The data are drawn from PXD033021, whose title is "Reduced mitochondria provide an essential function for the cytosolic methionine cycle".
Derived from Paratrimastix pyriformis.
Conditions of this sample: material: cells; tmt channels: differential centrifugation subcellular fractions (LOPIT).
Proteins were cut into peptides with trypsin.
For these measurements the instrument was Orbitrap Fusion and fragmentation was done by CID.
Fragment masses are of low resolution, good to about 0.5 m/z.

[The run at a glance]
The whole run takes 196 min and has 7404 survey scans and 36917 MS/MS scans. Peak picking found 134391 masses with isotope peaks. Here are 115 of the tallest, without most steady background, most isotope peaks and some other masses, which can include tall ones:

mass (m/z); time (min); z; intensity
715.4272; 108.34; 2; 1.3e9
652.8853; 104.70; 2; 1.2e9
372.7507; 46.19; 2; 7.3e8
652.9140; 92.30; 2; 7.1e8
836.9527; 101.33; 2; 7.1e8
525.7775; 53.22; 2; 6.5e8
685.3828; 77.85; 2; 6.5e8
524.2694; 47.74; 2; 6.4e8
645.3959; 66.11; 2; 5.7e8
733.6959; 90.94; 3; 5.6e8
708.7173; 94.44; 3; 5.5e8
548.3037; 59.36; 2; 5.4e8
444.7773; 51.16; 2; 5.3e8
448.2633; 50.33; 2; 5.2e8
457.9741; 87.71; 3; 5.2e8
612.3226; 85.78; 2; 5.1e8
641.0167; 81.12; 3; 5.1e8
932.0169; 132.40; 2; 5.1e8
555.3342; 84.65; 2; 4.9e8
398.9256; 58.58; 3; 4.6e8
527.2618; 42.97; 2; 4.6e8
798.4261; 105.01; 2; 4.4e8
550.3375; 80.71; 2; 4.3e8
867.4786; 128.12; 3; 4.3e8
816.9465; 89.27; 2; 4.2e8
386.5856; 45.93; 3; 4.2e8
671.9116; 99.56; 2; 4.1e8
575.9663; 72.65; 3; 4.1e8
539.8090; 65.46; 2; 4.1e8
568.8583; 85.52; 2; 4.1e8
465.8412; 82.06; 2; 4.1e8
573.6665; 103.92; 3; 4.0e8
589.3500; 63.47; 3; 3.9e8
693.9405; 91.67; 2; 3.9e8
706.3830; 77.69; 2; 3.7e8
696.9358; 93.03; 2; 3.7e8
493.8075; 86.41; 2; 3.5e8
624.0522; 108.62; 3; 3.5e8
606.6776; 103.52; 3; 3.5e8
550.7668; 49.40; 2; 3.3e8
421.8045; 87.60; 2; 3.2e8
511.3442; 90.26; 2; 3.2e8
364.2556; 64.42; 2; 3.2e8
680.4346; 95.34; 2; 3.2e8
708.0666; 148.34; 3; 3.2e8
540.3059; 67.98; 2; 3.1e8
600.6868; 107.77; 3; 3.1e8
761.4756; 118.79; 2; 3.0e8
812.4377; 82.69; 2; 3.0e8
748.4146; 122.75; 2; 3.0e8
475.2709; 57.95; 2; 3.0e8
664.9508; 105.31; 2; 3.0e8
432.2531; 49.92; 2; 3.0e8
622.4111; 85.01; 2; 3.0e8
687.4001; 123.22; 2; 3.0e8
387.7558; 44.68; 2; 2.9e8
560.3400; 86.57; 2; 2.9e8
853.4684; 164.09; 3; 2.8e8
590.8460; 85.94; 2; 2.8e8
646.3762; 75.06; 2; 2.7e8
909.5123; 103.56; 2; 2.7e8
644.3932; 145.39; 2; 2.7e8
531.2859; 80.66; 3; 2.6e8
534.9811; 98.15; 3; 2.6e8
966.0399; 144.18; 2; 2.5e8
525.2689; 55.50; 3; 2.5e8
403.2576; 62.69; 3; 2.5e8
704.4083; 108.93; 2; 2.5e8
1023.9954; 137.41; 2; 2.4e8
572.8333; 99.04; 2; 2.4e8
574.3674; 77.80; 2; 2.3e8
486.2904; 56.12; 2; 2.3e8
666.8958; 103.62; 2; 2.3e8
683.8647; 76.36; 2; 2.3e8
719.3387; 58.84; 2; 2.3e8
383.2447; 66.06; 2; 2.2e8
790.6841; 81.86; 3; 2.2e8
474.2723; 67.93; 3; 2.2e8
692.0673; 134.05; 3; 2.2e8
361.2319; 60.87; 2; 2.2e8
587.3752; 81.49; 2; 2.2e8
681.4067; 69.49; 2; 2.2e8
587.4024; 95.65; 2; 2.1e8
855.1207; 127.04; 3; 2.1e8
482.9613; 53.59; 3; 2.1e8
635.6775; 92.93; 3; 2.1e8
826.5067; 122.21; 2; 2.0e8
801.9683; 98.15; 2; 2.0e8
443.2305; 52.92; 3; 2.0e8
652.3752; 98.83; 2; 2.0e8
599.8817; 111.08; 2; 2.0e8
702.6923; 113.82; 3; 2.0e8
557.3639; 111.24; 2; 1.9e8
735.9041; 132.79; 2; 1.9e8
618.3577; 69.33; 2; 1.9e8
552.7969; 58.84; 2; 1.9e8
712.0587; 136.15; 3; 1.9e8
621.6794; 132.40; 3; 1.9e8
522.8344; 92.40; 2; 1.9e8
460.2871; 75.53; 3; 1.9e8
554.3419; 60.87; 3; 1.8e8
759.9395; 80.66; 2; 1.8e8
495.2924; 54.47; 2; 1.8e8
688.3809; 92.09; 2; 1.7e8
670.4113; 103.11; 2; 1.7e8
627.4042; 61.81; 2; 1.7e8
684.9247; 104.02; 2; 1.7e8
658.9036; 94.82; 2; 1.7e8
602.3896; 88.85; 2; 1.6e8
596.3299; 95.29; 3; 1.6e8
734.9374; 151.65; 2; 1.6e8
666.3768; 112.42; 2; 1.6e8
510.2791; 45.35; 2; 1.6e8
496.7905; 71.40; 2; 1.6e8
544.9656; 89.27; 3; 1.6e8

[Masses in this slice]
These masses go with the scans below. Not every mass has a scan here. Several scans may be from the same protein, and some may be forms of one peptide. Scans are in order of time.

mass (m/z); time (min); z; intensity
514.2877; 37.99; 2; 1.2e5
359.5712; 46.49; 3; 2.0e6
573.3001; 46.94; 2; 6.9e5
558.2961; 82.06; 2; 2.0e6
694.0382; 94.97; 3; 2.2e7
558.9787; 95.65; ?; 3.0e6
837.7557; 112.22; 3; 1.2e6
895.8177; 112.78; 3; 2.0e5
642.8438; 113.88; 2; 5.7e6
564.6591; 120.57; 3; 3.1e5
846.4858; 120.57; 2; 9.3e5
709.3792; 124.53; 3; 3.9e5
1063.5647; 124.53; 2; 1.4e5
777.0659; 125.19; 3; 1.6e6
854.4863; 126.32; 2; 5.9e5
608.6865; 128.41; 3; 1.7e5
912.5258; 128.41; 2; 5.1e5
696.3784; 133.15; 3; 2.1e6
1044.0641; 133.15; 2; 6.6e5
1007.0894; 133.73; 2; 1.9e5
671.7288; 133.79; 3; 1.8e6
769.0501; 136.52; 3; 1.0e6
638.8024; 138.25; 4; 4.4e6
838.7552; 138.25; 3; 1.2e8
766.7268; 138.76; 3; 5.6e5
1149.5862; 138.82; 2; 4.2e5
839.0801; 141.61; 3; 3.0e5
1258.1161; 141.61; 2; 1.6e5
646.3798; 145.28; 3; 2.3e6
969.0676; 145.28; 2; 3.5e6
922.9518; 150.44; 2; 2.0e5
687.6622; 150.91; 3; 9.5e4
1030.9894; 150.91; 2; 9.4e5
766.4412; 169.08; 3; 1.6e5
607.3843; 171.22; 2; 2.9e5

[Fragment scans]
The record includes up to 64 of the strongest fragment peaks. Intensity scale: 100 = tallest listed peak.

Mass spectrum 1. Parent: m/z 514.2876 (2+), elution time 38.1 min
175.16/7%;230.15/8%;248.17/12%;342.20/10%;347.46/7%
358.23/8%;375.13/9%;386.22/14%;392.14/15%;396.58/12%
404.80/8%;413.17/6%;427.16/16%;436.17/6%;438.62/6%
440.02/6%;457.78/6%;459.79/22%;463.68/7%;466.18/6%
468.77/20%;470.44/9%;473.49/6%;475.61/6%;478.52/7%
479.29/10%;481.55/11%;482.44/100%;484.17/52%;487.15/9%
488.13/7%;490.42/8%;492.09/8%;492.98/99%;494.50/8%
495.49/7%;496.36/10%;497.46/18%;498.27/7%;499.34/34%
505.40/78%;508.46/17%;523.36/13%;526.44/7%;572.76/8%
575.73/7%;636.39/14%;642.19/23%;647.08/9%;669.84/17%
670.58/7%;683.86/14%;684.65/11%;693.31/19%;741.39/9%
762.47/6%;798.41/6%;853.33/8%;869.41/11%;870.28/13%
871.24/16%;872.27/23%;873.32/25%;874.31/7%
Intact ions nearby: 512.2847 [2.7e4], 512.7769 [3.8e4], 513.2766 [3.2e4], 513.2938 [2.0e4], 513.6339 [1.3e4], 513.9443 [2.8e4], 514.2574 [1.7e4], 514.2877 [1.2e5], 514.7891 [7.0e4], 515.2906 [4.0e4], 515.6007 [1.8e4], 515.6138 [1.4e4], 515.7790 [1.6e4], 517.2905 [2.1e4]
Fragment annotation:
175.16 → y1
358.23 → a2
375.13 → y3-NH3
386.22 → b2
392.14 → y3
523.36 → b3
636.39 → b4
642.19 → y5
693.31 → b5
741.39 → y6
853.33 → b6
Candidates:
- [+229.1629]-GVHLGC[+57.0215]R | 0.99
Source protein: Small ribosomal subunit protein uS2 (PAPYR_6278, A0ABQ8UFG5)

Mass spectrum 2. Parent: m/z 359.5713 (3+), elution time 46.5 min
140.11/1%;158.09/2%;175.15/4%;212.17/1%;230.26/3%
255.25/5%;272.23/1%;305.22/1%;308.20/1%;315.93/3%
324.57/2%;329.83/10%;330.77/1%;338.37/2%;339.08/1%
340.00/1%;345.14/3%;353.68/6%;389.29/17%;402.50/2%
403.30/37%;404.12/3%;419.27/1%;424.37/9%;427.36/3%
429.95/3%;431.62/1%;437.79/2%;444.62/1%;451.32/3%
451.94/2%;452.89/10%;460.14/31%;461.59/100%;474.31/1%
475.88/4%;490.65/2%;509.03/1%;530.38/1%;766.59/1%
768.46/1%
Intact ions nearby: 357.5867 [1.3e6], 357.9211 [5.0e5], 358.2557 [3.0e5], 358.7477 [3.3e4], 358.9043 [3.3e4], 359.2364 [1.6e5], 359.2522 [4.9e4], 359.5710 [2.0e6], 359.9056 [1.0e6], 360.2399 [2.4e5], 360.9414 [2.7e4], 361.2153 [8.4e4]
Fragment annotation: no ion series assigned
Candidates: unassigned

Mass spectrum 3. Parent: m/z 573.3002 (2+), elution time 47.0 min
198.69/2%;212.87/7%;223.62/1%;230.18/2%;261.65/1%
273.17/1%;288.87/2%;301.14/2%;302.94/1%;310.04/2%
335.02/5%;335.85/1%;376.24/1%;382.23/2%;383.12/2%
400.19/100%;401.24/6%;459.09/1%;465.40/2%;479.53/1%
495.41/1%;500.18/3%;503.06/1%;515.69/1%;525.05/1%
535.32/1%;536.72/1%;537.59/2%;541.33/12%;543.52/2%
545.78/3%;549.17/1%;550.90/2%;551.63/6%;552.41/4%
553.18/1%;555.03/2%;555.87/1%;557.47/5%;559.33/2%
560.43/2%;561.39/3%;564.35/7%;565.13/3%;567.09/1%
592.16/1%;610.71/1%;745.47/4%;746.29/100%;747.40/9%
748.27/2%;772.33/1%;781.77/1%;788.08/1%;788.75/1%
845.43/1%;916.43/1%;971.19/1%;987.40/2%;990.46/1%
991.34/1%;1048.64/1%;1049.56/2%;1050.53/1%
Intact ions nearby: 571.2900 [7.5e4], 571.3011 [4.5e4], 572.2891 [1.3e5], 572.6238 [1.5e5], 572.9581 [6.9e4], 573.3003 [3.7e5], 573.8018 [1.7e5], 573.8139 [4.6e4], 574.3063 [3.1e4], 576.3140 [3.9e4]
Fragment annotation:
301.14 → b1
382.23 → y4-H2O
400.19 → y4
401.24 → y4 13C
500.18 → b3
564.35 → p-H2O++
746.29 → b5
747.40 → b5 13C
Candidates:
- [+229.1629]-AAQMDPAGR | 0.65
- none of these | 0.35
Source protein: Protein kinase domain-containing protein (PAPYR_8957, A0ABQ8UC94), if the peptide is right

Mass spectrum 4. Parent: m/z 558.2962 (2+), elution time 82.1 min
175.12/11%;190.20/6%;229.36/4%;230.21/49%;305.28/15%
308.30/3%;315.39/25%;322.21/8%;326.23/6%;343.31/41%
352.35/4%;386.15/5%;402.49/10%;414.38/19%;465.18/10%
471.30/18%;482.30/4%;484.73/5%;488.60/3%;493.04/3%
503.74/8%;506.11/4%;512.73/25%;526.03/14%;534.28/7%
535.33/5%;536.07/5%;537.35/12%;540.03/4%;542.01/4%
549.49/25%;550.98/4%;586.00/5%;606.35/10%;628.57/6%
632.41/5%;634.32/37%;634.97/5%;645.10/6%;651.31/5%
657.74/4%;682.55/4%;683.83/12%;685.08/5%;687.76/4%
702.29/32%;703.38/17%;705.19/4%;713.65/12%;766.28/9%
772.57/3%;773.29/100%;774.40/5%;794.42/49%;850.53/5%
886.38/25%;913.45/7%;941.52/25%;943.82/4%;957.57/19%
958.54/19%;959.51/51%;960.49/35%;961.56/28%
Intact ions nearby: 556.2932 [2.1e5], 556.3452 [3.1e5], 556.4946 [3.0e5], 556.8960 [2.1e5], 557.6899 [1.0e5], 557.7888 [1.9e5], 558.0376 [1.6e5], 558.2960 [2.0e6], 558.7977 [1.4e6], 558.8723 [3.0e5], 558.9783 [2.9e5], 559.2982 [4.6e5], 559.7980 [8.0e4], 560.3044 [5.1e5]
Fragment annotation:
175.12 → y1
315.39 → a1
322.21 → y2
343.31 → b1
414.38 → b2
465.18 → y3-NH3
471.30 → b3
482.30 → y3
549.49 → p-H2O++
606.35 → a4
634.32 → b4
702.29 → y5
703.38 → y5 13C
773.29 → y6
774.40 → y6 13C
794.42 → b5
913.45 → a6
941.52 → b6
Candidates:
- [+229.1629]-IAGYC[+57.0215]FR | 0.99
Source protein: Small ribosomal subunit protein uS2 (PAPYR_6278, A0ABQ8UFG5)

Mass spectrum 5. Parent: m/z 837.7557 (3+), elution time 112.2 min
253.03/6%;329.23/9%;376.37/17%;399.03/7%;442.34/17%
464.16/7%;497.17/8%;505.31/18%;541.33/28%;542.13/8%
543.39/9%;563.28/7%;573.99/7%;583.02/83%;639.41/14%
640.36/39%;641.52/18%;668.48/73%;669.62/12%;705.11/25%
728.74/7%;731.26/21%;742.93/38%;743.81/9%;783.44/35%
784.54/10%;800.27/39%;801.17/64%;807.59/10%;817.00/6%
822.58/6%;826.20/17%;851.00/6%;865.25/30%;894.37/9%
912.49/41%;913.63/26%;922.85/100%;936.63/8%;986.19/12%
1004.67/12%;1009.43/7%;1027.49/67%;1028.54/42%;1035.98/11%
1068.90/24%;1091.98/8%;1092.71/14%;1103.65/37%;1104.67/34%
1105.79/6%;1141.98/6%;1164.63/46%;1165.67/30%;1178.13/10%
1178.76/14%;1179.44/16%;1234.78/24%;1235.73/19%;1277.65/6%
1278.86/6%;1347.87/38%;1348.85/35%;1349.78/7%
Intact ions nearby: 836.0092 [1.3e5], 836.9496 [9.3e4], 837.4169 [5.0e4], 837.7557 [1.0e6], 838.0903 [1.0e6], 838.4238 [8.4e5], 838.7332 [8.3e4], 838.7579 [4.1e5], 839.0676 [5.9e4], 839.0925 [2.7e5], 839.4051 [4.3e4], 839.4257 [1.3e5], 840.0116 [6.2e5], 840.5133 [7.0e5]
Fragment annotation:
329.23 → b1
376.37 → y1
442.34 → b2
505.31 → y2
541.33 → b3
542.13 → b3 13C
543.39 → b8-H2O++
583.02 → y7++
639.41 → y8++
640.36 → b4
641.52 → b4 13C
668.48 → y3
669.62 → y3 13C
705.11 → y9++
728.74 → y16+++
742.93 → b11++
783.44 → y4
784.54 → y4 13C
800.27 → b12++ or b5
865.25 → b13++
894.37 → y5-H2O
912.49 → y5
913.63 → y5 13C
922.85 → b14++
936.63 → y13++
986.19 → y14++
1009.43 → y6-H2O
1027.49 → y6
1028.54 → y6 13C
1068.90 → b16++
1091.98 → y16++
1103.65 → b8
1164.63 → y7
1165.67 → y7 13C
1234.78 → b9
1235.73 → b9 13C
1277.65 → y8
1347.87 → b10
1348.85 → b10 13C
Candidates:
- [+229.1629]-VLVVC[+57.0215]STDMLHDEDYEK[+229.1629] | 0.99
Source protein: Small ribosomal subunit protein uS2 (PAPYR_6278, A0ABQ8UFG5)

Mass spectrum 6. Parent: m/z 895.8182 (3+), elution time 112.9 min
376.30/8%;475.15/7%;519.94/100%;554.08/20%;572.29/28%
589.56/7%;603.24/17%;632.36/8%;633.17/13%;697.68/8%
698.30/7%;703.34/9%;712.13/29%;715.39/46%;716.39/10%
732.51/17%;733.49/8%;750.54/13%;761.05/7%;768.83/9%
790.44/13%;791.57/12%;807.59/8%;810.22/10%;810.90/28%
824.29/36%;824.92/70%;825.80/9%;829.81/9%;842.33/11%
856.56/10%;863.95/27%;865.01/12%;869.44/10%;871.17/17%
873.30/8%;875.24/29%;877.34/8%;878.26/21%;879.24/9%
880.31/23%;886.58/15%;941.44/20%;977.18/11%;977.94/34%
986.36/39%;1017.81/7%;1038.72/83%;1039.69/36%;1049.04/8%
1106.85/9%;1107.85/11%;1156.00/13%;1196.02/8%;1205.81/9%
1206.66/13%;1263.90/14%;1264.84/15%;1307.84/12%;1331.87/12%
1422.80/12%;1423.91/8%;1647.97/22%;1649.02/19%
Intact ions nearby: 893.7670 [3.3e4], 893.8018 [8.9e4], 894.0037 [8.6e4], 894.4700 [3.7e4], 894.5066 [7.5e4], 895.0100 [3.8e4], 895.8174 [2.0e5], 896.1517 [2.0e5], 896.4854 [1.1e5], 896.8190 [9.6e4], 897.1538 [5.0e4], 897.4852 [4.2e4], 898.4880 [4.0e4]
Fragment annotation:
376.30 → y1
519.94 → y7++
554.08 → b7++
712.13 → b10++
715.39 → y4
716.39 → y4 13C
790.44 → y12++
824.29 → b12++
873.30 → b13++
941.44 → y6
977.18 → b15-H2O++
986.36 → b15++
1038.72 → y7
1039.69 → y7 13C
1106.85 → b7
1156.00 → b18++
1205.81 → b8
1263.90 → y9
1422.80 → b10
1647.97 → b12
1649.02 → b12 13C
Candidates:
- [+229.1629]-RDLESYIVGC[+57.0215]PQPPEPIEK[+229.1629] | 0.90
Source protein: Small ribosomal subunit protein uS2 (PAPYR_6278, A0ABQ8UFG5)

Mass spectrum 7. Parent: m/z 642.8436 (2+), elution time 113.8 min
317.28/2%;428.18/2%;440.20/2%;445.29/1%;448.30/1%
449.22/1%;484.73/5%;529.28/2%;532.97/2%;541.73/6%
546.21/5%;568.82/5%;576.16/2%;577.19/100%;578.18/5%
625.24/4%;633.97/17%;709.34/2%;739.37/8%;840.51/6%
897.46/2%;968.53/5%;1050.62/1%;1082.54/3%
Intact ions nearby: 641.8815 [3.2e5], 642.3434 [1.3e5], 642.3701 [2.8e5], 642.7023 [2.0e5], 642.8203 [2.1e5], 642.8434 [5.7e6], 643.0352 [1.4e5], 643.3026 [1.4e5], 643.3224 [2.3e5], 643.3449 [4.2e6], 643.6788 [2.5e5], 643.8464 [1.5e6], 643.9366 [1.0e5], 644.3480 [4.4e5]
Fragment annotation:
317.28 → y3
428.18 → y5-NH3
445.29 → y5
448.30 → b2
529.28 → y6-NH3
546.21 → y6
633.97 → p-H2O++
709.34 → y7
739.37 → b4
840.51 → b5
897.46 → b6
968.53 → b7
1082.54 → b8
Candidates:
- [+229.1629]-FAQYTGANAL | 0.99
Source protein: Small ribosomal subunit protein uS2 (PAPYR_6278, A0ABQ8UFG5)

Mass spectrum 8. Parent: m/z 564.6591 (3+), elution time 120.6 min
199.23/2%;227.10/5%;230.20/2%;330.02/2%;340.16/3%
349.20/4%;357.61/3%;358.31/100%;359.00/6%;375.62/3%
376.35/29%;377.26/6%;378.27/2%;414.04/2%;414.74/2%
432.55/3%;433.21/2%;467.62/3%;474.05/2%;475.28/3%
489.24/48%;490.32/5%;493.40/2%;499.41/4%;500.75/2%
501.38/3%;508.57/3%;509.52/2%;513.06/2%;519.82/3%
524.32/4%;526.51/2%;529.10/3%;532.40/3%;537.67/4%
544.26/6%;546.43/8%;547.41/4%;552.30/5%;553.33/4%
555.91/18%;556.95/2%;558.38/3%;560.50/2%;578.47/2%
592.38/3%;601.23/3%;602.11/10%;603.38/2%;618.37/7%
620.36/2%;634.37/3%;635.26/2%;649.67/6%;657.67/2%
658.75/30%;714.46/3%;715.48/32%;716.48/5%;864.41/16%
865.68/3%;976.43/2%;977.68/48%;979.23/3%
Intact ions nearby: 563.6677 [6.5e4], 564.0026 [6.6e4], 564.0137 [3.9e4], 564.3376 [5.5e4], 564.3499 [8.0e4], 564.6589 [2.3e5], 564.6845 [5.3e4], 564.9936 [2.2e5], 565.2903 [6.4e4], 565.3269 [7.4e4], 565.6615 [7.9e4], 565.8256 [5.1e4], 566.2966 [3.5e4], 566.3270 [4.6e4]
Fragment annotation:
358.31 → y1-H2O or y4++
376.35 → y1
377.26 → y1 13C
489.24 → y2 or b7++
493.40 → a3
602.11 → b9++
618.37 → y3
634.37 → b4
658.75 → b10++
715.48 → y4
716.48 → y4 13C
864.41 → b6
977.68 → b7
Candidates:
- [+229.1629]-YAGLDDLPEIK[+229.1629] | 0.95
Source protein: Protein kinase domain-containing protein (PAPYR_8957, A0ABQ8UC94)

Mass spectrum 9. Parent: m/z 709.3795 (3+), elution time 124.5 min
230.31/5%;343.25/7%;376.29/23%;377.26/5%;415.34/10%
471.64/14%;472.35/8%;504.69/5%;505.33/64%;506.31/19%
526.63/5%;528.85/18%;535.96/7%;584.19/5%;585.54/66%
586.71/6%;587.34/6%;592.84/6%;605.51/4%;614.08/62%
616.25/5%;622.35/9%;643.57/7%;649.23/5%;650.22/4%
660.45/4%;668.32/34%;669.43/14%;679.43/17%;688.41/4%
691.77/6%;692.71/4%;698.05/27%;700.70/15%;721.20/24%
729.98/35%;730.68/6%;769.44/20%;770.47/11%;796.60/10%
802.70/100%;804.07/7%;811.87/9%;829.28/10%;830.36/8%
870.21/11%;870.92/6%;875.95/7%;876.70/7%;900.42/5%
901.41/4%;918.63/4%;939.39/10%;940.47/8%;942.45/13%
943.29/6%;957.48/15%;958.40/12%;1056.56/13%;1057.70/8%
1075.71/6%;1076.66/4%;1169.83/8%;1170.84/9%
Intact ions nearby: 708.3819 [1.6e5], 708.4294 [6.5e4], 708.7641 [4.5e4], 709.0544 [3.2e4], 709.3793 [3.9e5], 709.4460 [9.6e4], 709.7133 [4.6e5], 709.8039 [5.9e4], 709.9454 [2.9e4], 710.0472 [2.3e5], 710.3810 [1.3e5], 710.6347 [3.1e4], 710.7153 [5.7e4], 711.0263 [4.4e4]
Fragment annotation:
376.29 → y1
377.26 → y1 13C
415.34 → b6++
471.64 → b7++
505.33 → y2
506.31 → y2 13C
528.85 → b8++
535.96 → y7++
585.54 → b9++
592.84 → y8++
614.08 → b10++
616.25 → b4
668.32 → y3
669.43 → y3 13C
679.43 → b11++
729.98 → b12++
769.44 → y4
770.47 → y4 13C
796.60 → y12-H2O++
802.70 → b13-H2O++
811.87 → b13++
829.28 → b6
875.95 → b14++
900.42 → y5
939.39 → y6-H2O
942.45 → b7
943.29 → b7 13C
957.48 → y6
1056.56 → b8
1057.70 → b8 13C
Candidates:
- [+229.1629]-DDGVNVINIGMTYEK[+229.1629] | 0.99
Source protein: Small ribosomal subunit protein uS2 (PAPYR_6278, A0ABQ8UFG5)

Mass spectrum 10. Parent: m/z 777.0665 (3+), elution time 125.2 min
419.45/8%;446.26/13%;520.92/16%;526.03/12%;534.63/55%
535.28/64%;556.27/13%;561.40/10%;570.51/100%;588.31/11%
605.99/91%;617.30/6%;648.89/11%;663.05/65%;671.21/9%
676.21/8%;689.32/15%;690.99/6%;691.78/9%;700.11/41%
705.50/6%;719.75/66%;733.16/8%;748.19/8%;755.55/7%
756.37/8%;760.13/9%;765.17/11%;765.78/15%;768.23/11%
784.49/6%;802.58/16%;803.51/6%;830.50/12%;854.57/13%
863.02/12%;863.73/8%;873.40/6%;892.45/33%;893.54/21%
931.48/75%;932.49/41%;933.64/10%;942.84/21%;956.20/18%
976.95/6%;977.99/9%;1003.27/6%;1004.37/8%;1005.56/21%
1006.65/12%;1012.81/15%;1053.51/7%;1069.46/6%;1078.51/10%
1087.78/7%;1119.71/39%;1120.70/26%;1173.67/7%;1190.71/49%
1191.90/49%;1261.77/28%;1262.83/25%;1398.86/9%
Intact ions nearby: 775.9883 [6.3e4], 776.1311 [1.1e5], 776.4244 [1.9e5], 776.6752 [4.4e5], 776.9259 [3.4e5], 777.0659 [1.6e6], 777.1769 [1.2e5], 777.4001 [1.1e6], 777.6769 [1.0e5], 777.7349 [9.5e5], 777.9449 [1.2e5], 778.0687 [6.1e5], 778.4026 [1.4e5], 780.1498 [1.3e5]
Fragment annotation:
419.45 → y3
446.26 → b2
561.40 → b9-H2O++
570.51 → b9++
588.31 → b4
605.99 → b10++
663.05 → b11++
689.32 → b5
690.99 → y12-H2O++
700.11 → y12++
719.75 → b12++
755.55 → y13-H2O++
768.23 → b13-H2O++
784.49 → b6-H2O
802.58 → b6
803.51 → b6 13C
892.45 → y7
893.54 → y7 13C
931.48 → b7
932.49 → b7 13C
942.84 → y17++
956.20 → b16++
1005.56 → y8
1006.65 → y8 13C
1012.81 → b17++
1078.51 → b18++
1119.71 → y9
1120.70 → y9 13C
1173.67 → y10-NH3
1190.71 → y10
1261.77 → y11
1262.83 → y11 13C
1398.86 → y12
Candidates:
- [+229.1629]-TDAATLEHAANLDTAWLMR | 0.99
Source protein: Small ribosomal subunit protein uS2 (PAPYR_6278, A0ABQ8UFG5)

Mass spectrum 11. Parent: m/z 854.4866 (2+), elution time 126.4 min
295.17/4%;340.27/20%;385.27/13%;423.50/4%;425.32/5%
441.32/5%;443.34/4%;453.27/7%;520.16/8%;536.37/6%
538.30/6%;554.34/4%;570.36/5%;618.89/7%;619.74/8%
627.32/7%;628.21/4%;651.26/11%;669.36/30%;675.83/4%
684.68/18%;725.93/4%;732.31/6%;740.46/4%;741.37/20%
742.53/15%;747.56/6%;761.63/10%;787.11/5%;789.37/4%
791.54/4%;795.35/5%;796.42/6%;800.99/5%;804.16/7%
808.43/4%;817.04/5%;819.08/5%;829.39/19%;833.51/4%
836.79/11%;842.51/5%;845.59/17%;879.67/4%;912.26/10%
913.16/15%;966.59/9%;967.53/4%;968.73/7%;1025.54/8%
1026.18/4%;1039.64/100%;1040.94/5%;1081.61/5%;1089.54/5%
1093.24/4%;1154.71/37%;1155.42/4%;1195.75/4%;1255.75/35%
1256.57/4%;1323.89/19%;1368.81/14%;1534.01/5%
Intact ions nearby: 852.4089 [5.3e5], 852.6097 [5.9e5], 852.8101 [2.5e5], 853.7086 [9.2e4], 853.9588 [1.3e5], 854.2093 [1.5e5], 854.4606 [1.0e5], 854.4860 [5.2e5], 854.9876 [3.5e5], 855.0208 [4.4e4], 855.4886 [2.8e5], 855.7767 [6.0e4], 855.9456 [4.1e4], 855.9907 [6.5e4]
Fragment annotation:
340.27 → b3
385.27 → y3
425.32 → a4
453.27 → b4
536.37 → b5-H2O
554.34 → b5
627.32 → y5
628.21 → y5 13C
651.26 → b6-H2O
669.36 → b6
741.37 → y13++
829.39 → y7
845.59 → p-H2O++
879.67 → b8
966.59 → b9
967.53 → b9 13C
1039.64 → y9
1081.61 → b10
1154.71 → y10
1195.75 → b11
1255.75 → y11
1256.57 → y11 13C
1323.89 → b12
1368.81 → y12
1534.01 → b14
Candidates:
- LLILTDPLSDNQPIR | 0.99
Source protein: Small ribosomal subunit protein uS2 (PAPYR_6278, A0ABQ8UFG5)

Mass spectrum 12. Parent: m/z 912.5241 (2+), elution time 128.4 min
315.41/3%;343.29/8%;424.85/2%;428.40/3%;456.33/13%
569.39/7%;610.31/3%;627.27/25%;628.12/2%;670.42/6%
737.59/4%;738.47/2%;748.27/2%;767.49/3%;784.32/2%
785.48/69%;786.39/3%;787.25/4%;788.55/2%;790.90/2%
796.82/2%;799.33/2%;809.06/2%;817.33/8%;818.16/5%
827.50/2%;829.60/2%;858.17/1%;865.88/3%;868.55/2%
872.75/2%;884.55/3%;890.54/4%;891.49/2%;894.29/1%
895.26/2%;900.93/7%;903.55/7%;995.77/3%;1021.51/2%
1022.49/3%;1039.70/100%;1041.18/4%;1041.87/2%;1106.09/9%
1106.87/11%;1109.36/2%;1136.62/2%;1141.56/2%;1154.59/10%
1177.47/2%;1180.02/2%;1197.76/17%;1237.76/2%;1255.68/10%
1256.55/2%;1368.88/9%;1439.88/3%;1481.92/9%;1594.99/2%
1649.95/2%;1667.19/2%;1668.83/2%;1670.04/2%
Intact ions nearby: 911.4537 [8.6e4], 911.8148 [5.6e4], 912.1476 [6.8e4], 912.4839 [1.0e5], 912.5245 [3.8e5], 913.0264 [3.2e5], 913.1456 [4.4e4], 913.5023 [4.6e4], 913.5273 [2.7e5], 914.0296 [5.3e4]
Compared with scan 11, the neutral mass is about 116.08 Da heavier. Shared peaks include scan 11's y5, y9, y10, y11 and y12. Moved by the same mass: that scan's b3 to 456.33 (b2 here), b4 to 569.39 (b3 here), b5 to 670.42 (b4 here), b6 to 785.48 (b5 here), b8 to 995.77 (b7 here).
Fragment annotation:
315.41 → a1
343.29 → b1
428.40 → a2
456.33 → b2
569.39 → b3
610.31 → y5-NH3
627.27 → y5
628.12 → y5 13C
670.42 → b4
767.49 → b5-H2O
785.48 → b5
786.39 → b5 13C
903.55 → p-H2O++
995.77 → b7
1021.51 → y9-H2O
1022.49 → y9-NH3
1039.70 → y9
1136.62 → y10-H2O
1154.59 → y10
1197.76 → b9
1237.76 → y11-H2O
1255.68 → y11
1256.55 → y11 13C
1368.88 → y12
1439.88 → b11
1481.92 → y13
1649.95 → b13
Candidates:
- [+229.1629]-LILTDPLSDNQPIR | 0.99
Source protein: Small ribosomal subunit protein uS2 (PAPYR_6278, A0ABQ8UFG5)

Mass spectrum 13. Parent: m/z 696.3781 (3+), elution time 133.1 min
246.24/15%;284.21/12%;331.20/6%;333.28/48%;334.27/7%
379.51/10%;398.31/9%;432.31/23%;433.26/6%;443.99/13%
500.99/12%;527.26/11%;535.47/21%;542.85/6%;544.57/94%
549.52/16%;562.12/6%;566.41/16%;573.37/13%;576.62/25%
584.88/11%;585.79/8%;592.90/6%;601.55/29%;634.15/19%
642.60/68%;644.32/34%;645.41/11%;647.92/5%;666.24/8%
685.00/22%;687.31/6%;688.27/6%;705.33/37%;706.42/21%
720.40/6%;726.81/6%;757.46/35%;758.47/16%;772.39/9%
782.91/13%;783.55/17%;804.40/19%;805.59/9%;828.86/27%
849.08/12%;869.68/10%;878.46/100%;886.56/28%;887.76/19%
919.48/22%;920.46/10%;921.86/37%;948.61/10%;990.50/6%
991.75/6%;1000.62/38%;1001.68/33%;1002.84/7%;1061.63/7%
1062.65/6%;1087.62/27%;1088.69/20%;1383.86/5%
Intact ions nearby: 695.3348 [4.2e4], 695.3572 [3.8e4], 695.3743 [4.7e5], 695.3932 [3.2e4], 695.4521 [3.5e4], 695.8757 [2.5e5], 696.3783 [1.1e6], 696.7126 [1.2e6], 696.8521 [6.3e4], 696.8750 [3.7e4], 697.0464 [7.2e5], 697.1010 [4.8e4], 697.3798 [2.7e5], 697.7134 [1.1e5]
Fragment annotation:
246.24 → y2
333.28 → y3 or a1
379.51 → b5++
432.31 → y4
433.26 → y4 13C
443.99 → b6++
500.99 → b7++
527.26 → y5-H2O
535.47 → y10-H2O++
544.57 → y10++
549.52 → b8++
573.37 → b3
584.88 → b9++
601.55 → y11++
642.60 → b10++
644.32 → b4
645.41 → b4 13C
687.31 → y6-H2O
705.33 → y6
706.42 → y6 13C
757.46 → b5
758.47 → b5 13C
772.39 → b12++
804.40 → y7
805.59 → y7 13C
828.86 → b13++
878.46 → b14++
886.56 → b6
887.76 → b6 13C
919.48 → y8
920.46 → y8 13C
921.86 → b15++
990.50 → y9
1000.62 → b7
1087.62 → y10
1088.69 → y10 13C
Candidates:
- [+229.1629]-MIVAIENPADVC[+57.0215]IVSAR | 0.99
Source protein: Small ribosomal subunit protein uS2 (PAPYR_6278, A0ABQ8UFG5)

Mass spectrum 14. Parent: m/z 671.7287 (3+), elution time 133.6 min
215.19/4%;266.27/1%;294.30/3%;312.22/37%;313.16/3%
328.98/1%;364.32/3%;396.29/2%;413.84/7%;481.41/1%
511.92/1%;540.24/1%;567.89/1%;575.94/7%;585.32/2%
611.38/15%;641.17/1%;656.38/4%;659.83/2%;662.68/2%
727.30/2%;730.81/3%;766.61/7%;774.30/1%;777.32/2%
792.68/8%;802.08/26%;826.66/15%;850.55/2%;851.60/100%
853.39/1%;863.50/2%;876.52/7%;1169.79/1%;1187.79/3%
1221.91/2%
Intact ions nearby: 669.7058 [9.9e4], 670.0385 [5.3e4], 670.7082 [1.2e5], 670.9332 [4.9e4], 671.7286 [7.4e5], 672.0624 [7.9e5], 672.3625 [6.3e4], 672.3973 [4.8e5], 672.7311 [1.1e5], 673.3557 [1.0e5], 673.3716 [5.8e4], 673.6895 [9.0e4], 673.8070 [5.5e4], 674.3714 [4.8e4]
Fragment annotation:
215.19 → y2
294.30 → y3-H2O
312.22 → y3
364.32 → b7++
413.84 → b8++
575.94 → b12++
611.38 → b13++
656.38 → b6
730.81 → b16++
766.61 → b17++
792.68 → y9
802.08 → b18++
826.66 → b8
851.60 → b19++
1187.79 → y14
Candidates:
- [+229.1629]-AAAAAAAVPVGAAPAAAAVPPV | 0.90
Source protein: Major facilitator superfamily (PAPYR_8572, A0ABQ8UFV2)

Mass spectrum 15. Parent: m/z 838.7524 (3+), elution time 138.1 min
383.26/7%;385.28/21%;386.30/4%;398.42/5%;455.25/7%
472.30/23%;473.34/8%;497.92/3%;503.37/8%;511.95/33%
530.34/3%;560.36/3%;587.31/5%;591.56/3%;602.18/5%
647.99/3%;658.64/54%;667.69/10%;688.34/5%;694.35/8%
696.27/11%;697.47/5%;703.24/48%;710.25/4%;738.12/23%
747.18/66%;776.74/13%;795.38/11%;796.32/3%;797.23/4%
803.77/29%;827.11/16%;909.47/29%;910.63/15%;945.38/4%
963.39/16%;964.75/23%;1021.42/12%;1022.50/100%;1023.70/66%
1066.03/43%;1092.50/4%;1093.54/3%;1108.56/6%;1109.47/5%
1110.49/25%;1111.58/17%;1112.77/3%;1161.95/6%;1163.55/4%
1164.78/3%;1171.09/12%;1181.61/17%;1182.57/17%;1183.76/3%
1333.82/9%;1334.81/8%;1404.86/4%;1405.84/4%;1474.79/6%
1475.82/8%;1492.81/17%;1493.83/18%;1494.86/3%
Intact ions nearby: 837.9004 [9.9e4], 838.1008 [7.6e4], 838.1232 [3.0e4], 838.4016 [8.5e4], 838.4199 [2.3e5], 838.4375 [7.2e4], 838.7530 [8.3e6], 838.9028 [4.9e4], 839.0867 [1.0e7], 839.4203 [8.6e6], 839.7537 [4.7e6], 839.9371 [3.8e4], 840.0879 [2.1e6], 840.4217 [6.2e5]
Fragment annotation:
385.28 → y3
386.30 → y3 13C
472.30 → y4
473.34 → y4 13C
511.95 → b7++
587.31 → y5
591.56 → y10++
647.99 → y11++
658.64 → b10-H2O++
667.69 → b10++
688.34 → y6
694.35 → b11-H2O++ or b11-NH3++
696.27 → b4
697.47 → b4 13C
703.24 → b11++
738.12 → y13-H2O++
747.18 → y13++
776.74 → b12++
795.38 → b5
796.32 → b5 13C
803.77 → y14++
909.47 → b6
910.63 → b6 13C
945.38 → y8-H2O
963.39 → y8
964.75 → b15++
1022.50 → b7
1092.50 → y9-H2O
1110.49 → y9
1111.58 → y9 13C
1163.55 → y10-H2O
1181.61 → y10
1333.82 → b10
1334.81 → b10 13C
1404.86 → b11
1405.84 → b11 13C
1474.79 → y13-H2O
1492.81 → y13
1493.83 → y13 13C
Candidates:
- [+229.1629]-ESSYVNIPTIAFC[+57.0215]DTDSPLR | 0.99
Source protein: Small ribosomal subunit protein uS2 (PAPYR_6278, A0ABQ8UFG5)

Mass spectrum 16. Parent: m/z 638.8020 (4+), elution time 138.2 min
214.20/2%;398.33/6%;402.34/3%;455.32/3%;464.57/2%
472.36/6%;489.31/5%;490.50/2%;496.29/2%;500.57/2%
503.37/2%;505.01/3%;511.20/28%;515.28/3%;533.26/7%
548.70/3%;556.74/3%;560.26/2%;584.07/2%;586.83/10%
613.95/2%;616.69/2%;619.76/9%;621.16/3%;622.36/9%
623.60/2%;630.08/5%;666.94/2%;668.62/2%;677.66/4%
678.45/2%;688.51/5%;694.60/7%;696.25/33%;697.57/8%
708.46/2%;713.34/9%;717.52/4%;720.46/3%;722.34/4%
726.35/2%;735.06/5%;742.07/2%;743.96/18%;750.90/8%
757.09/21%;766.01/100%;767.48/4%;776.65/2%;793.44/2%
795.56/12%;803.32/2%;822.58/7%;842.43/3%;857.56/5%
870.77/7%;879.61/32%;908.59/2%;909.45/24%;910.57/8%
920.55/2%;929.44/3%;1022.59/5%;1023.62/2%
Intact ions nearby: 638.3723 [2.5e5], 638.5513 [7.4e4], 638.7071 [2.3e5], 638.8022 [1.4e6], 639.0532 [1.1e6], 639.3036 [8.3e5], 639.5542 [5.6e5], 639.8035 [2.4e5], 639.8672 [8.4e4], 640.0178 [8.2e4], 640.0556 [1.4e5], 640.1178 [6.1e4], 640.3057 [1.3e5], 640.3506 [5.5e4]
Fragment annotation: no ion series assigned
Candidates: unidentified

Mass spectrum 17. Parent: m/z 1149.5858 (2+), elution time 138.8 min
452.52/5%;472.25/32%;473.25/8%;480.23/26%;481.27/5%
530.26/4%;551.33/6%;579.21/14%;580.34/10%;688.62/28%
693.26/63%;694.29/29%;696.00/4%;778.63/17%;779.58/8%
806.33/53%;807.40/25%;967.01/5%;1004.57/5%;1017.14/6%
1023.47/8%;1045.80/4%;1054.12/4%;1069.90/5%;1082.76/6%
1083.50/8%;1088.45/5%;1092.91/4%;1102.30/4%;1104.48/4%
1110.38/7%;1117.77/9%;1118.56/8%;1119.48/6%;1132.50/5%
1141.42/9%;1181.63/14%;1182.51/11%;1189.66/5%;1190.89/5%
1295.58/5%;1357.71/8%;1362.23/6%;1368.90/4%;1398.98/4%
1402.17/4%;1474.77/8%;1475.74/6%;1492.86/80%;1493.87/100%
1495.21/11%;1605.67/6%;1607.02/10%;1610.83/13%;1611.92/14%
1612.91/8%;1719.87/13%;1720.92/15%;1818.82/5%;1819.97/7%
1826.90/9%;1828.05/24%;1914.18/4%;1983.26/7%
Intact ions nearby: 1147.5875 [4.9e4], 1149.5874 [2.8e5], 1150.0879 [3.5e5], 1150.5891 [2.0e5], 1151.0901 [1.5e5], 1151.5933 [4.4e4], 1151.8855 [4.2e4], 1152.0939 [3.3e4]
Relative to scan 15, this peptide measures about 216.08 Da lighter. Shared peaks include scan 15's y4, y6, y9, y10 and y13. Shifted by that mass: that scan's b4 to 480.23 (b2 here), b5 to 579.21 (b3 here), b6 to 693.26 (b4 here), b7 to 806.33 (b5 here), b10 to 1117.77 (b8 here).
Fragment annotation:
472.25 → y4
473.25 → y4 13C
480.23 → b2
481.27 → b2 13C
551.33 → a3
579.21 → b3
688.62 → y6
693.26 → b4
694.29 → b4 13C
778.63 → a5
806.33 → b5
807.40 → b5 13C
1004.57 → b7
1110.38 → y9
1117.77 → b8
1141.42 → p-NH3++
1181.63 → y10
1182.51 → y10 13C
1474.77 → y13-H2O
1492.86 → y13
1605.67 → y14
1610.83 → b12
1611.92 → b12 13C
1719.87 → y15
1720.92 → y15 13C
1818.82 → y16
1826.90 → b14
1914.18 → b15
Candidates:
- [+229.1629]-SYVNIPTIAFC[+57.0215]DTDSPLR | 0.99
Source protein: Small ribosomal subunit protein uS2 (PAPYR_6278, A0ABQ8UFG5)

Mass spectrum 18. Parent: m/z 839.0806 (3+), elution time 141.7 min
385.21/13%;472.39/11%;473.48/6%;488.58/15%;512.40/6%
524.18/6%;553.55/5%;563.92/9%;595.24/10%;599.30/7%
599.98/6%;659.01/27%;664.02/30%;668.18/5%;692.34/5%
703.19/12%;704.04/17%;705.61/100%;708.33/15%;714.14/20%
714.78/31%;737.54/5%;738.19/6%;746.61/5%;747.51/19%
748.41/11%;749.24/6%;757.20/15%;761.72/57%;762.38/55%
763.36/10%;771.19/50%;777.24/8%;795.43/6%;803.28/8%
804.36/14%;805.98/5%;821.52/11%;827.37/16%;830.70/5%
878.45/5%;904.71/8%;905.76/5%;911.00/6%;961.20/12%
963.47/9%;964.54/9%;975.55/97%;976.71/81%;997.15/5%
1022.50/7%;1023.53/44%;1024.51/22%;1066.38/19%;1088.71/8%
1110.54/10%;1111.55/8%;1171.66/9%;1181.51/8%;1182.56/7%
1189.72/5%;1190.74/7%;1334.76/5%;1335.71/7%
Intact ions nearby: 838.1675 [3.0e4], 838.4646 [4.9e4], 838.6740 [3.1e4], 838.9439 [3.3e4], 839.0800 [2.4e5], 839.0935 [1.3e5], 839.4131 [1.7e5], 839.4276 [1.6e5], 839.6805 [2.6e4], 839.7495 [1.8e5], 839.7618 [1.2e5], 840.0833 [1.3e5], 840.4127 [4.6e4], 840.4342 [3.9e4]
Relative to scan 15, this peptide measures about 0.98 Da heavier. The peaks in common include that scan's b5, b11++, y3, y4, y8, y9 and y10.
Fragment annotation:
385.21 → y3
472.39 → y4
659.01 → b10-H2O++
703.19 → b11++
795.43 → b5
803.28 → y7 or y14++
963.47 → y8
1022.50 → b16++
1023.53 → b7
1024.51 → b7 13C
1066.38 → b17++
1110.54 → y9
1111.55 → y9 13C
1181.51 → y10
1182.56 → y10 13C
1334.76 → b10
Candidates:
- [+229.1629]-ESSYVN[+0.9840]IPTIAFC[+57.0215]DTDSPLR | 0.85
- none of these | 0.15
Source protein: Small ribosomal subunit protein uS2 (PAPYR_6278, A0ABQ8UFG5)

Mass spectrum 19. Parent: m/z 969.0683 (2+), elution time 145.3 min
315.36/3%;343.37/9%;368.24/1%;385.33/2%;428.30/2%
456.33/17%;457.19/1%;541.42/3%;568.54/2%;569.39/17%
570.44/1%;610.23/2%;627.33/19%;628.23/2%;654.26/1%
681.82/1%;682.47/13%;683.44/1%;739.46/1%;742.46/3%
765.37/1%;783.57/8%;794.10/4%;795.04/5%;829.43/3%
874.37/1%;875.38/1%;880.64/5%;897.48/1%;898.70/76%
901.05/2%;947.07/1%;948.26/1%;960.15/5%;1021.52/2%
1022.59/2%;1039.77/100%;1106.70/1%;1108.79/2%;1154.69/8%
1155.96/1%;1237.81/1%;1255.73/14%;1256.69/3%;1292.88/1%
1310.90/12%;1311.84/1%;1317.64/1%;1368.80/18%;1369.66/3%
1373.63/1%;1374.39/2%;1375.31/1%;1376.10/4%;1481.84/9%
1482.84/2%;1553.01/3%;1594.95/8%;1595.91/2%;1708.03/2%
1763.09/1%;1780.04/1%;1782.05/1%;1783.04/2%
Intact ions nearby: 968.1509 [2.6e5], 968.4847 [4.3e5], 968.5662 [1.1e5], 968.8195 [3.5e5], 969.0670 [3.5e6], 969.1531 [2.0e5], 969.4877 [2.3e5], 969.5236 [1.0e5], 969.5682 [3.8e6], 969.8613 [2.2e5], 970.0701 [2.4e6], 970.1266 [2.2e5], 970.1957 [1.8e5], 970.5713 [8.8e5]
Relative to scan 11, this peptide measures about 229.16 Da heavier. Recurring here: scan 11's y5, y7, y9, y10, y11 and y12. Shifted by that mass: scan 11's b3 to 569.39, b4 to 682.47, b5 to 783.57, b6 to 898.70, b10 to 1310.90.
Fragment annotation:
315.36 → a1
343.37 → b1
428.30 → a2
456.33 → b2
457.19 → b2 13C
541.42 → a3
569.39 → b3
570.44 → b3 13C
627.33 → y5
628.23 → y5 13C
682.47 → b4
683.44 → b4 13C
742.46 → y6
783.57 → b5
829.43 → y7
880.64 → b6-H2O
898.70 → b6
960.15 → p-H2O++
1022.59 → y9-NH3
1039.77 → y9
1154.69 → y10
1255.73 → y11
1256.69 → y11 13C
1310.90 → b10
1311.84 → b10 13C
1368.80 → y12
1369.66 → y12 13C
1481.84 → y13
1482.84 → y13 13C
1553.01 → b12
1594.95 → y14
1595.91 → y14 13C
Candidates:
- [+229.1629]-LLILTDPLSDNQPIR | 0.99
Source protein: Small ribosomal subunit protein uS2 (PAPYR_6278, A0ABQ8UFG5)

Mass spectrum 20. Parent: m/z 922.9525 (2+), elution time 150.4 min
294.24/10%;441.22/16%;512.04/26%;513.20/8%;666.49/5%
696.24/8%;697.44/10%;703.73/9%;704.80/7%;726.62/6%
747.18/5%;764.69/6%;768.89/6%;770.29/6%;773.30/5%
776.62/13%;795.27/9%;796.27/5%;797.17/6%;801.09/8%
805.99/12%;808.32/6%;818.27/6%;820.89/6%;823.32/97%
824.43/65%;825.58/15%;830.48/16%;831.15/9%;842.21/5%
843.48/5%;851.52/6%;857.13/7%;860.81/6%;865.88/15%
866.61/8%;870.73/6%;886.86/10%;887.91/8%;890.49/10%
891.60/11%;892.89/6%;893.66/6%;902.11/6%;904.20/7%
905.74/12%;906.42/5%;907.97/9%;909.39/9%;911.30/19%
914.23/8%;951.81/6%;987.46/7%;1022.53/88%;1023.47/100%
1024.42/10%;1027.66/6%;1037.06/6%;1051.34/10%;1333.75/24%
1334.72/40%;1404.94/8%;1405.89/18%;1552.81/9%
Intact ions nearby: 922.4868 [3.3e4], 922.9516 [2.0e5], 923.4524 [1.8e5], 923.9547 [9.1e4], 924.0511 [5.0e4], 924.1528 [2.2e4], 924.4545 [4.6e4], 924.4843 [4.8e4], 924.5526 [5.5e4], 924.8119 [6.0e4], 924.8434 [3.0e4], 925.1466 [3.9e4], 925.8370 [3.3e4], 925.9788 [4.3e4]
Against scan 15, the neutral mass is about 669.34 Da lighter. Recurring here: scan 15's b4, b5, b6, b7, b10 and b11. Shifted by that mass: that scan's y8 to 294.24 (y2 here), y9 to 441.22 (y3 here), y10 to 512.04 (y4 here), y13 to 823.32 (y7 here).
Fragment annotation:
294.24 → y2
441.22 → y3
512.04 → y4
513.20 → y4 13C
696.24 → b4
795.27 → b5
796.27 → b5 13C
823.32 → y7
824.43 → y7 13C
891.60 → b6-H2O
909.39 → b6
1022.53 → b7
1333.75 → b10
1404.94 → b11
Candidates:
- [+229.1629]-ESSYVNIPTIAFC[+57.0215]D | 0.99
Source protein: Small ribosomal subunit protein uS2 (PAPYR_6278, A0ABQ8UFG5)

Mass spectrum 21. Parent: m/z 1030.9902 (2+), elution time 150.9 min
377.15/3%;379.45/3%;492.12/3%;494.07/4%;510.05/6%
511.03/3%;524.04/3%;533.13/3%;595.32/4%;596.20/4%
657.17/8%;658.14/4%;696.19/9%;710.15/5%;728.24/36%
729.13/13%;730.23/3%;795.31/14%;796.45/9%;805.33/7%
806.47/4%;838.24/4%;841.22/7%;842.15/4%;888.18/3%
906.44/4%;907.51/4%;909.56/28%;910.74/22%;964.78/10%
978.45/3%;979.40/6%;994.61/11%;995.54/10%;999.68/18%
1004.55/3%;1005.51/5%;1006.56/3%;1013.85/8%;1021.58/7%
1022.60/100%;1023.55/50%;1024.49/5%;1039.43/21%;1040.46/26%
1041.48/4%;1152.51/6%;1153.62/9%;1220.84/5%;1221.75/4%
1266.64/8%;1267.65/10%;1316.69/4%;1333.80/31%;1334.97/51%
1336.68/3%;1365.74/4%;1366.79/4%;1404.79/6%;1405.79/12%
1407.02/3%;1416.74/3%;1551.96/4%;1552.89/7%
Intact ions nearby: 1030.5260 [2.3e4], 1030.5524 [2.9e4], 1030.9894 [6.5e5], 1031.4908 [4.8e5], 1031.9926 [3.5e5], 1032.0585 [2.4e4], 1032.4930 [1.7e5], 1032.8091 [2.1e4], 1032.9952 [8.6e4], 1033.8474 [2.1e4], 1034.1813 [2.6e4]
Relative to scan 20, the neutral mass is about 216.08 Da heavier. Recurring here: scan 20's b4, b5, b6, b10 and b11. Shifted by that mass: that scan's y2 to 510.05 (y4 here), y3 to 657.17 (y5 here), y4 to 728.24 (y6 here), y7 to 1039.43 (y9 here).
Fragment annotation:
492.12 → y4-H2O
510.05 → y4
533.13 → b3
657.17 → y5
658.14 → y5 13C
696.19 → b4
710.15 → y6-H2O
728.24 → y6
729.13 → y6 13C
795.31 → b5
796.45 → b5 13C
841.22 → y7
842.15 → y7 13C
909.56 → b6
994.61 → a7
1004.55 → b7-H2O
1005.51 → b7-NH3
1006.56 → b7-NH3 13C
1039.43 → y9
1152.51 → y10
1266.64 → y11
1316.69 → b10-NH3
1333.80 → b10
1365.74 → y12
1366.79 → y12 13C
1404.79 → b11
1551.96 → b12
Candidates:
- [+229.1629]-ESSYVNIPTIAFC[+57.0215]DTD | 0.99
Source protein: Small ribosomal subunit protein uS2 (PAPYR_6278, A0ABQ8UFG5)

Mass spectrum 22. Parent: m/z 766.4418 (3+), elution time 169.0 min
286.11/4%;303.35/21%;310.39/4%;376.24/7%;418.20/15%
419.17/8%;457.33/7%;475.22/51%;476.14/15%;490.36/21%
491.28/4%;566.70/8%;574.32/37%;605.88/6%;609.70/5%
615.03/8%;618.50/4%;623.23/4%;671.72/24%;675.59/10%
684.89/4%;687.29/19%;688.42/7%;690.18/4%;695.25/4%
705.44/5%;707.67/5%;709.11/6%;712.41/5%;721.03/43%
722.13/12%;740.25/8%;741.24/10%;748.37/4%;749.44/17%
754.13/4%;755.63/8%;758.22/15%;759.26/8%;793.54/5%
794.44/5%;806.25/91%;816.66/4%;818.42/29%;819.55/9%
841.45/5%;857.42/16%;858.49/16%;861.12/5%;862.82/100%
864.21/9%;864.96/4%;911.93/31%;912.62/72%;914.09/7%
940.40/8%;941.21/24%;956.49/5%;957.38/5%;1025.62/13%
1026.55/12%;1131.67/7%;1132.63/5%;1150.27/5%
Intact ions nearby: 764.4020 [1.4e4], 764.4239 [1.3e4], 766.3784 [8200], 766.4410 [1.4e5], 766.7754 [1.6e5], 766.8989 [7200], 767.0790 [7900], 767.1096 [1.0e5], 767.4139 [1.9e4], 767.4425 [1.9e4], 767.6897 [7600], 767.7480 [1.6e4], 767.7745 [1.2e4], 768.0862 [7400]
Fragment annotation:
286.11 → y2-NH3
303.35 → y2
418.20 → y3
457.33 → b2
475.22 → y4
476.14 → y4 13C
574.32 → y5
605.88 → b9-H2O++
615.03 → b9++
671.72 → b10++
687.29 → y6
705.44 → b4
721.03 → b11++
740.25 → y14++ or y7-H2O
758.22 → y7
759.26 → y7 13C
806.25 → b13++
818.42 → b5
819.55 → b5 13C
857.42 → y8
862.82 → b14++
911.93 → b15++
956.49 → y9
1131.67 → b8
1132.63 → b8 13C
Candidates:
- [+229.1629]-VQFTLPDTPLVVALVGDQR | 0.99
Source protein: Small ribosomal subunit protein uS2 (PAPYR_6278, A0ABQ8UFG5)

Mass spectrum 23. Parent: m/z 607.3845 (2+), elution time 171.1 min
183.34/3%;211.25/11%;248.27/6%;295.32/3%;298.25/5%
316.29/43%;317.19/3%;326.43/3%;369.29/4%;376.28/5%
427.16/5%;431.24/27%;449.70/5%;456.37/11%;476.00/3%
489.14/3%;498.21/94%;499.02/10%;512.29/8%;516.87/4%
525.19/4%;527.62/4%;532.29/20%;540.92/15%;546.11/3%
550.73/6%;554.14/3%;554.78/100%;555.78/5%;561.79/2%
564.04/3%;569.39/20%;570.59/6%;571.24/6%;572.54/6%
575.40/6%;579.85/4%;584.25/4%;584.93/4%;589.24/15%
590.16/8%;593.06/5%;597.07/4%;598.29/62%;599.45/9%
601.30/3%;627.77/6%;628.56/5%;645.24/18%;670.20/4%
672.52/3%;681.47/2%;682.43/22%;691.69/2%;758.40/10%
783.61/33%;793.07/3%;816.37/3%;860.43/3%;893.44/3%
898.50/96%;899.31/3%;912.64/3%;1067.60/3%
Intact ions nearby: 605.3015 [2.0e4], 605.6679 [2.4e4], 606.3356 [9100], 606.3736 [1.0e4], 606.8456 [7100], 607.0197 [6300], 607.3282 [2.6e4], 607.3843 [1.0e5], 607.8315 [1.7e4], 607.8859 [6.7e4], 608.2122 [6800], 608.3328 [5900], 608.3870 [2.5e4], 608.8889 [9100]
Against scan 19, this peptide measures about 723.37 Da lighter. Shared peaks include scan 19's b2, b3, b4, b5 and b6. Shifted by that mass: scan 19's y9 to 316.29 (y3 here), y10 to 431.24 (y4 here), y11 to 532.29 (y5 here), y12 to 645.24 (y6 here), y13 to 758.40 (y7 here).
Fragment annotation:
298.25 → y3-H2O
316.29 → y3
431.24 → y4
456.37 → b2
532.29 → y5
569.39 → b3
598.29 → p-H2O++
645.24 → y6
682.43 → b4
758.40 → y7
783.61 → b5
898.50 → b6
899.31 → b6 13C
Candidates:
- [+229.1629]-LLILTDPLS | 0.99
Source protein: Small ribosomal subunit protein uS2 (PAPYR_6278, A0ABQ8UFG5)

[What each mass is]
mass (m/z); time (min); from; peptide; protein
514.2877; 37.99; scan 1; [+229.1629]-GVHLGC[+57.0215]R; Small ribosomal subunit protein uS2 (A0ABQ8UFG5)
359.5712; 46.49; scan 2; unknown; -
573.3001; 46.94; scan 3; [+229.1629]-AAQMDPAGR (uncertain); Protein kinase domain-containing protein (A0ABQ8UC94), if the peptide is right
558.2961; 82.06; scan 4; [+229.1629]-IAGYC[+57.0215]FR; Small ribosomal subunit protein uS2 (A0ABQ8UFG5)
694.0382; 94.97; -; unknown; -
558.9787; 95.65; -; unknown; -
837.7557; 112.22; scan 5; [+229.1629]-VLVVC[+57.0215]STDMLHDEDYEK[+229.1629]; Small ribosomal subunit protein uS2 (A0ABQ8UFG5)
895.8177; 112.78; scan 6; [+229.1629]-RDLESYIVGC[+57.0215]PQPPEPIEK[+229.1629]; Small ribosomal subunit protein uS2 (A0ABQ8UFG5)
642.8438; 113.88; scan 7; [+229.1629]-FAQYTGANAL; Small ribosomal subunit protein uS2 (A0ABQ8UFG5)
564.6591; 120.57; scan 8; [+229.1629]-YAGLDDLPEIK[+229.1629]; Protein kinase domain-containing protein (A0ABQ8UC94)
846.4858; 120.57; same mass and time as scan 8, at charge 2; [+229.1629]-YAGLDDLPEIK[+229.1629]; Protein kinase domain-containing protein (A0ABQ8UC94)
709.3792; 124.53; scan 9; [+229.1629]-DDGVNVINIGMTYEK[+229.1629]; Small ribosomal subunit protein uS2 (A0ABQ8UFG5)
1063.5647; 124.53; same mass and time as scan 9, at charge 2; [+229.1629]-DDGVNVINIGMTYEK[+229.1629]; Small ribosomal subunit protein uS2 (A0ABQ8UFG5)
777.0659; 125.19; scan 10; [+229.1629]-TDAATLEHAANLDTAWLMR; Small ribosomal subunit protein uS2 (A0ABQ8UFG5)
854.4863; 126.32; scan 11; LLILTDPLSDNQPIR; Small ribosomal subunit protein uS2 (A0ABQ8UFG5)
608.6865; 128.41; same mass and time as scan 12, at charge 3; [+229.1629]-LILTDPLSDNQPIR; Small ribosomal subunit protein uS2 (A0ABQ8UFG5)
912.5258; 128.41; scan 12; [+229.1629]-LILTDPLSDNQPIR; Small ribosomal subunit protein uS2 (A0ABQ8UFG5)
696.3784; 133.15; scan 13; [+229.1629]-MIVAIENPADVC[+57.0215]IVSAR; Small ribosomal subunit protein uS2 (A0ABQ8UFG5)
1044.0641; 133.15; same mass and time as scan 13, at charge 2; [+229.1629]-MIVAIENPADVC[+57.0215]IVSAR; Small ribosomal subunit protein uS2 (A0ABQ8UFG5)
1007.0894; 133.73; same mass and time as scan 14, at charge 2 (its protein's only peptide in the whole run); [+229.1629]-AAAAAAAVPVGAAPAAAAVPPV; Major facilitator superfamily (A0ABQ8UFV2) (rests on one peptide)
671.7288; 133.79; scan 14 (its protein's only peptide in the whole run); [+229.1629]-AAAAAAAVPVGAAPAAAAVPPV; Major facilitator superfamily (A0ABQ8UFV2) (rests on one peptide)
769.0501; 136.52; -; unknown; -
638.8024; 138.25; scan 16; unknown; -
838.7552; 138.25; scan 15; [+229.1629]-ESSYVNIPTIAFC[+57.0215]DTDSPLR; Small ribosomal subunit protein uS2 (A0ABQ8UFG5)
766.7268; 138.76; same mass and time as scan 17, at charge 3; [+229.1629]-SYVNIPTIAFC[+57.0215]DTDSPLR; Small ribosomal subunit protein uS2 (A0ABQ8UFG5)
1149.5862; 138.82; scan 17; [+229.1629]-SYVNIPTIAFC[+57.0215]DTDSPLR; Small ribosomal subunit protein uS2 (A0ABQ8UFG5)
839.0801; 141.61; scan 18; [+229.1629]-ESSYVN[+0.9840]IPTIAFC[+57.0215]DTDSPLR; Small ribosomal subunit protein uS2 (A0ABQ8UFG5)
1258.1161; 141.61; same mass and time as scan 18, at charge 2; [+229.1629]-ESSYVN[+0.9840]IPTIAFC[+57.0215]DTDSPLR; Small ribosomal subunit protein uS2 (A0ABQ8UFG5)
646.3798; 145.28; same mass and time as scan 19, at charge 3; [+229.1629]-LLILTDPLSDNQPIR; Small ribosomal subunit protein uS2 (A0ABQ8UFG5)
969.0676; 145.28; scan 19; [+229.1629]-LLILTDPLSDNQPIR; Small ribosomal subunit protein uS2 (A0ABQ8UFG5)
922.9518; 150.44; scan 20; [+229.1629]-ESSYVNIPTIAFC[+57.0215]D; Small ribosomal subunit protein uS2 (A0ABQ8UFG5)
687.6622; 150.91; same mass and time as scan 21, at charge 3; [+229.1629]-ESSYVNIPTIAFC[+57.0215]DTD; Small ribosomal subunit protein uS2 (A0ABQ8UFG5)
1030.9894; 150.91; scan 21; [+229.1629]-ESSYVNIPTIAFC[+57.0215]DTD; Small ribosomal subunit protein uS2 (A0ABQ8UFG5)
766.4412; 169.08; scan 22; [+229.1629]-VQFTLPDTPLVVALVGDQR; Small ribosomal subunit protein uS2 (A0ABQ8UFG5)
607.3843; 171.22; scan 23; [+229.1629]-LLILTDPLS; Small ribosomal subunit protein uS2 (A0ABQ8UFG5)

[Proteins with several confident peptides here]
- Scans 1, 4, 5, 6, 7, 9, 10, 11, 12, 13, 15, 17, 18, 19, 20, 21, 22 and 23: 16 peptides of Small ribosomal subunit protein uS2 (PAPYR_6278, A0ABQ8UFG5). These scans cover residues 24-42, 60-66, 148-166, 184-200, 204-222, 333-339, 354-368, 375-391, 401-410 and 432-466 of its 589 residues.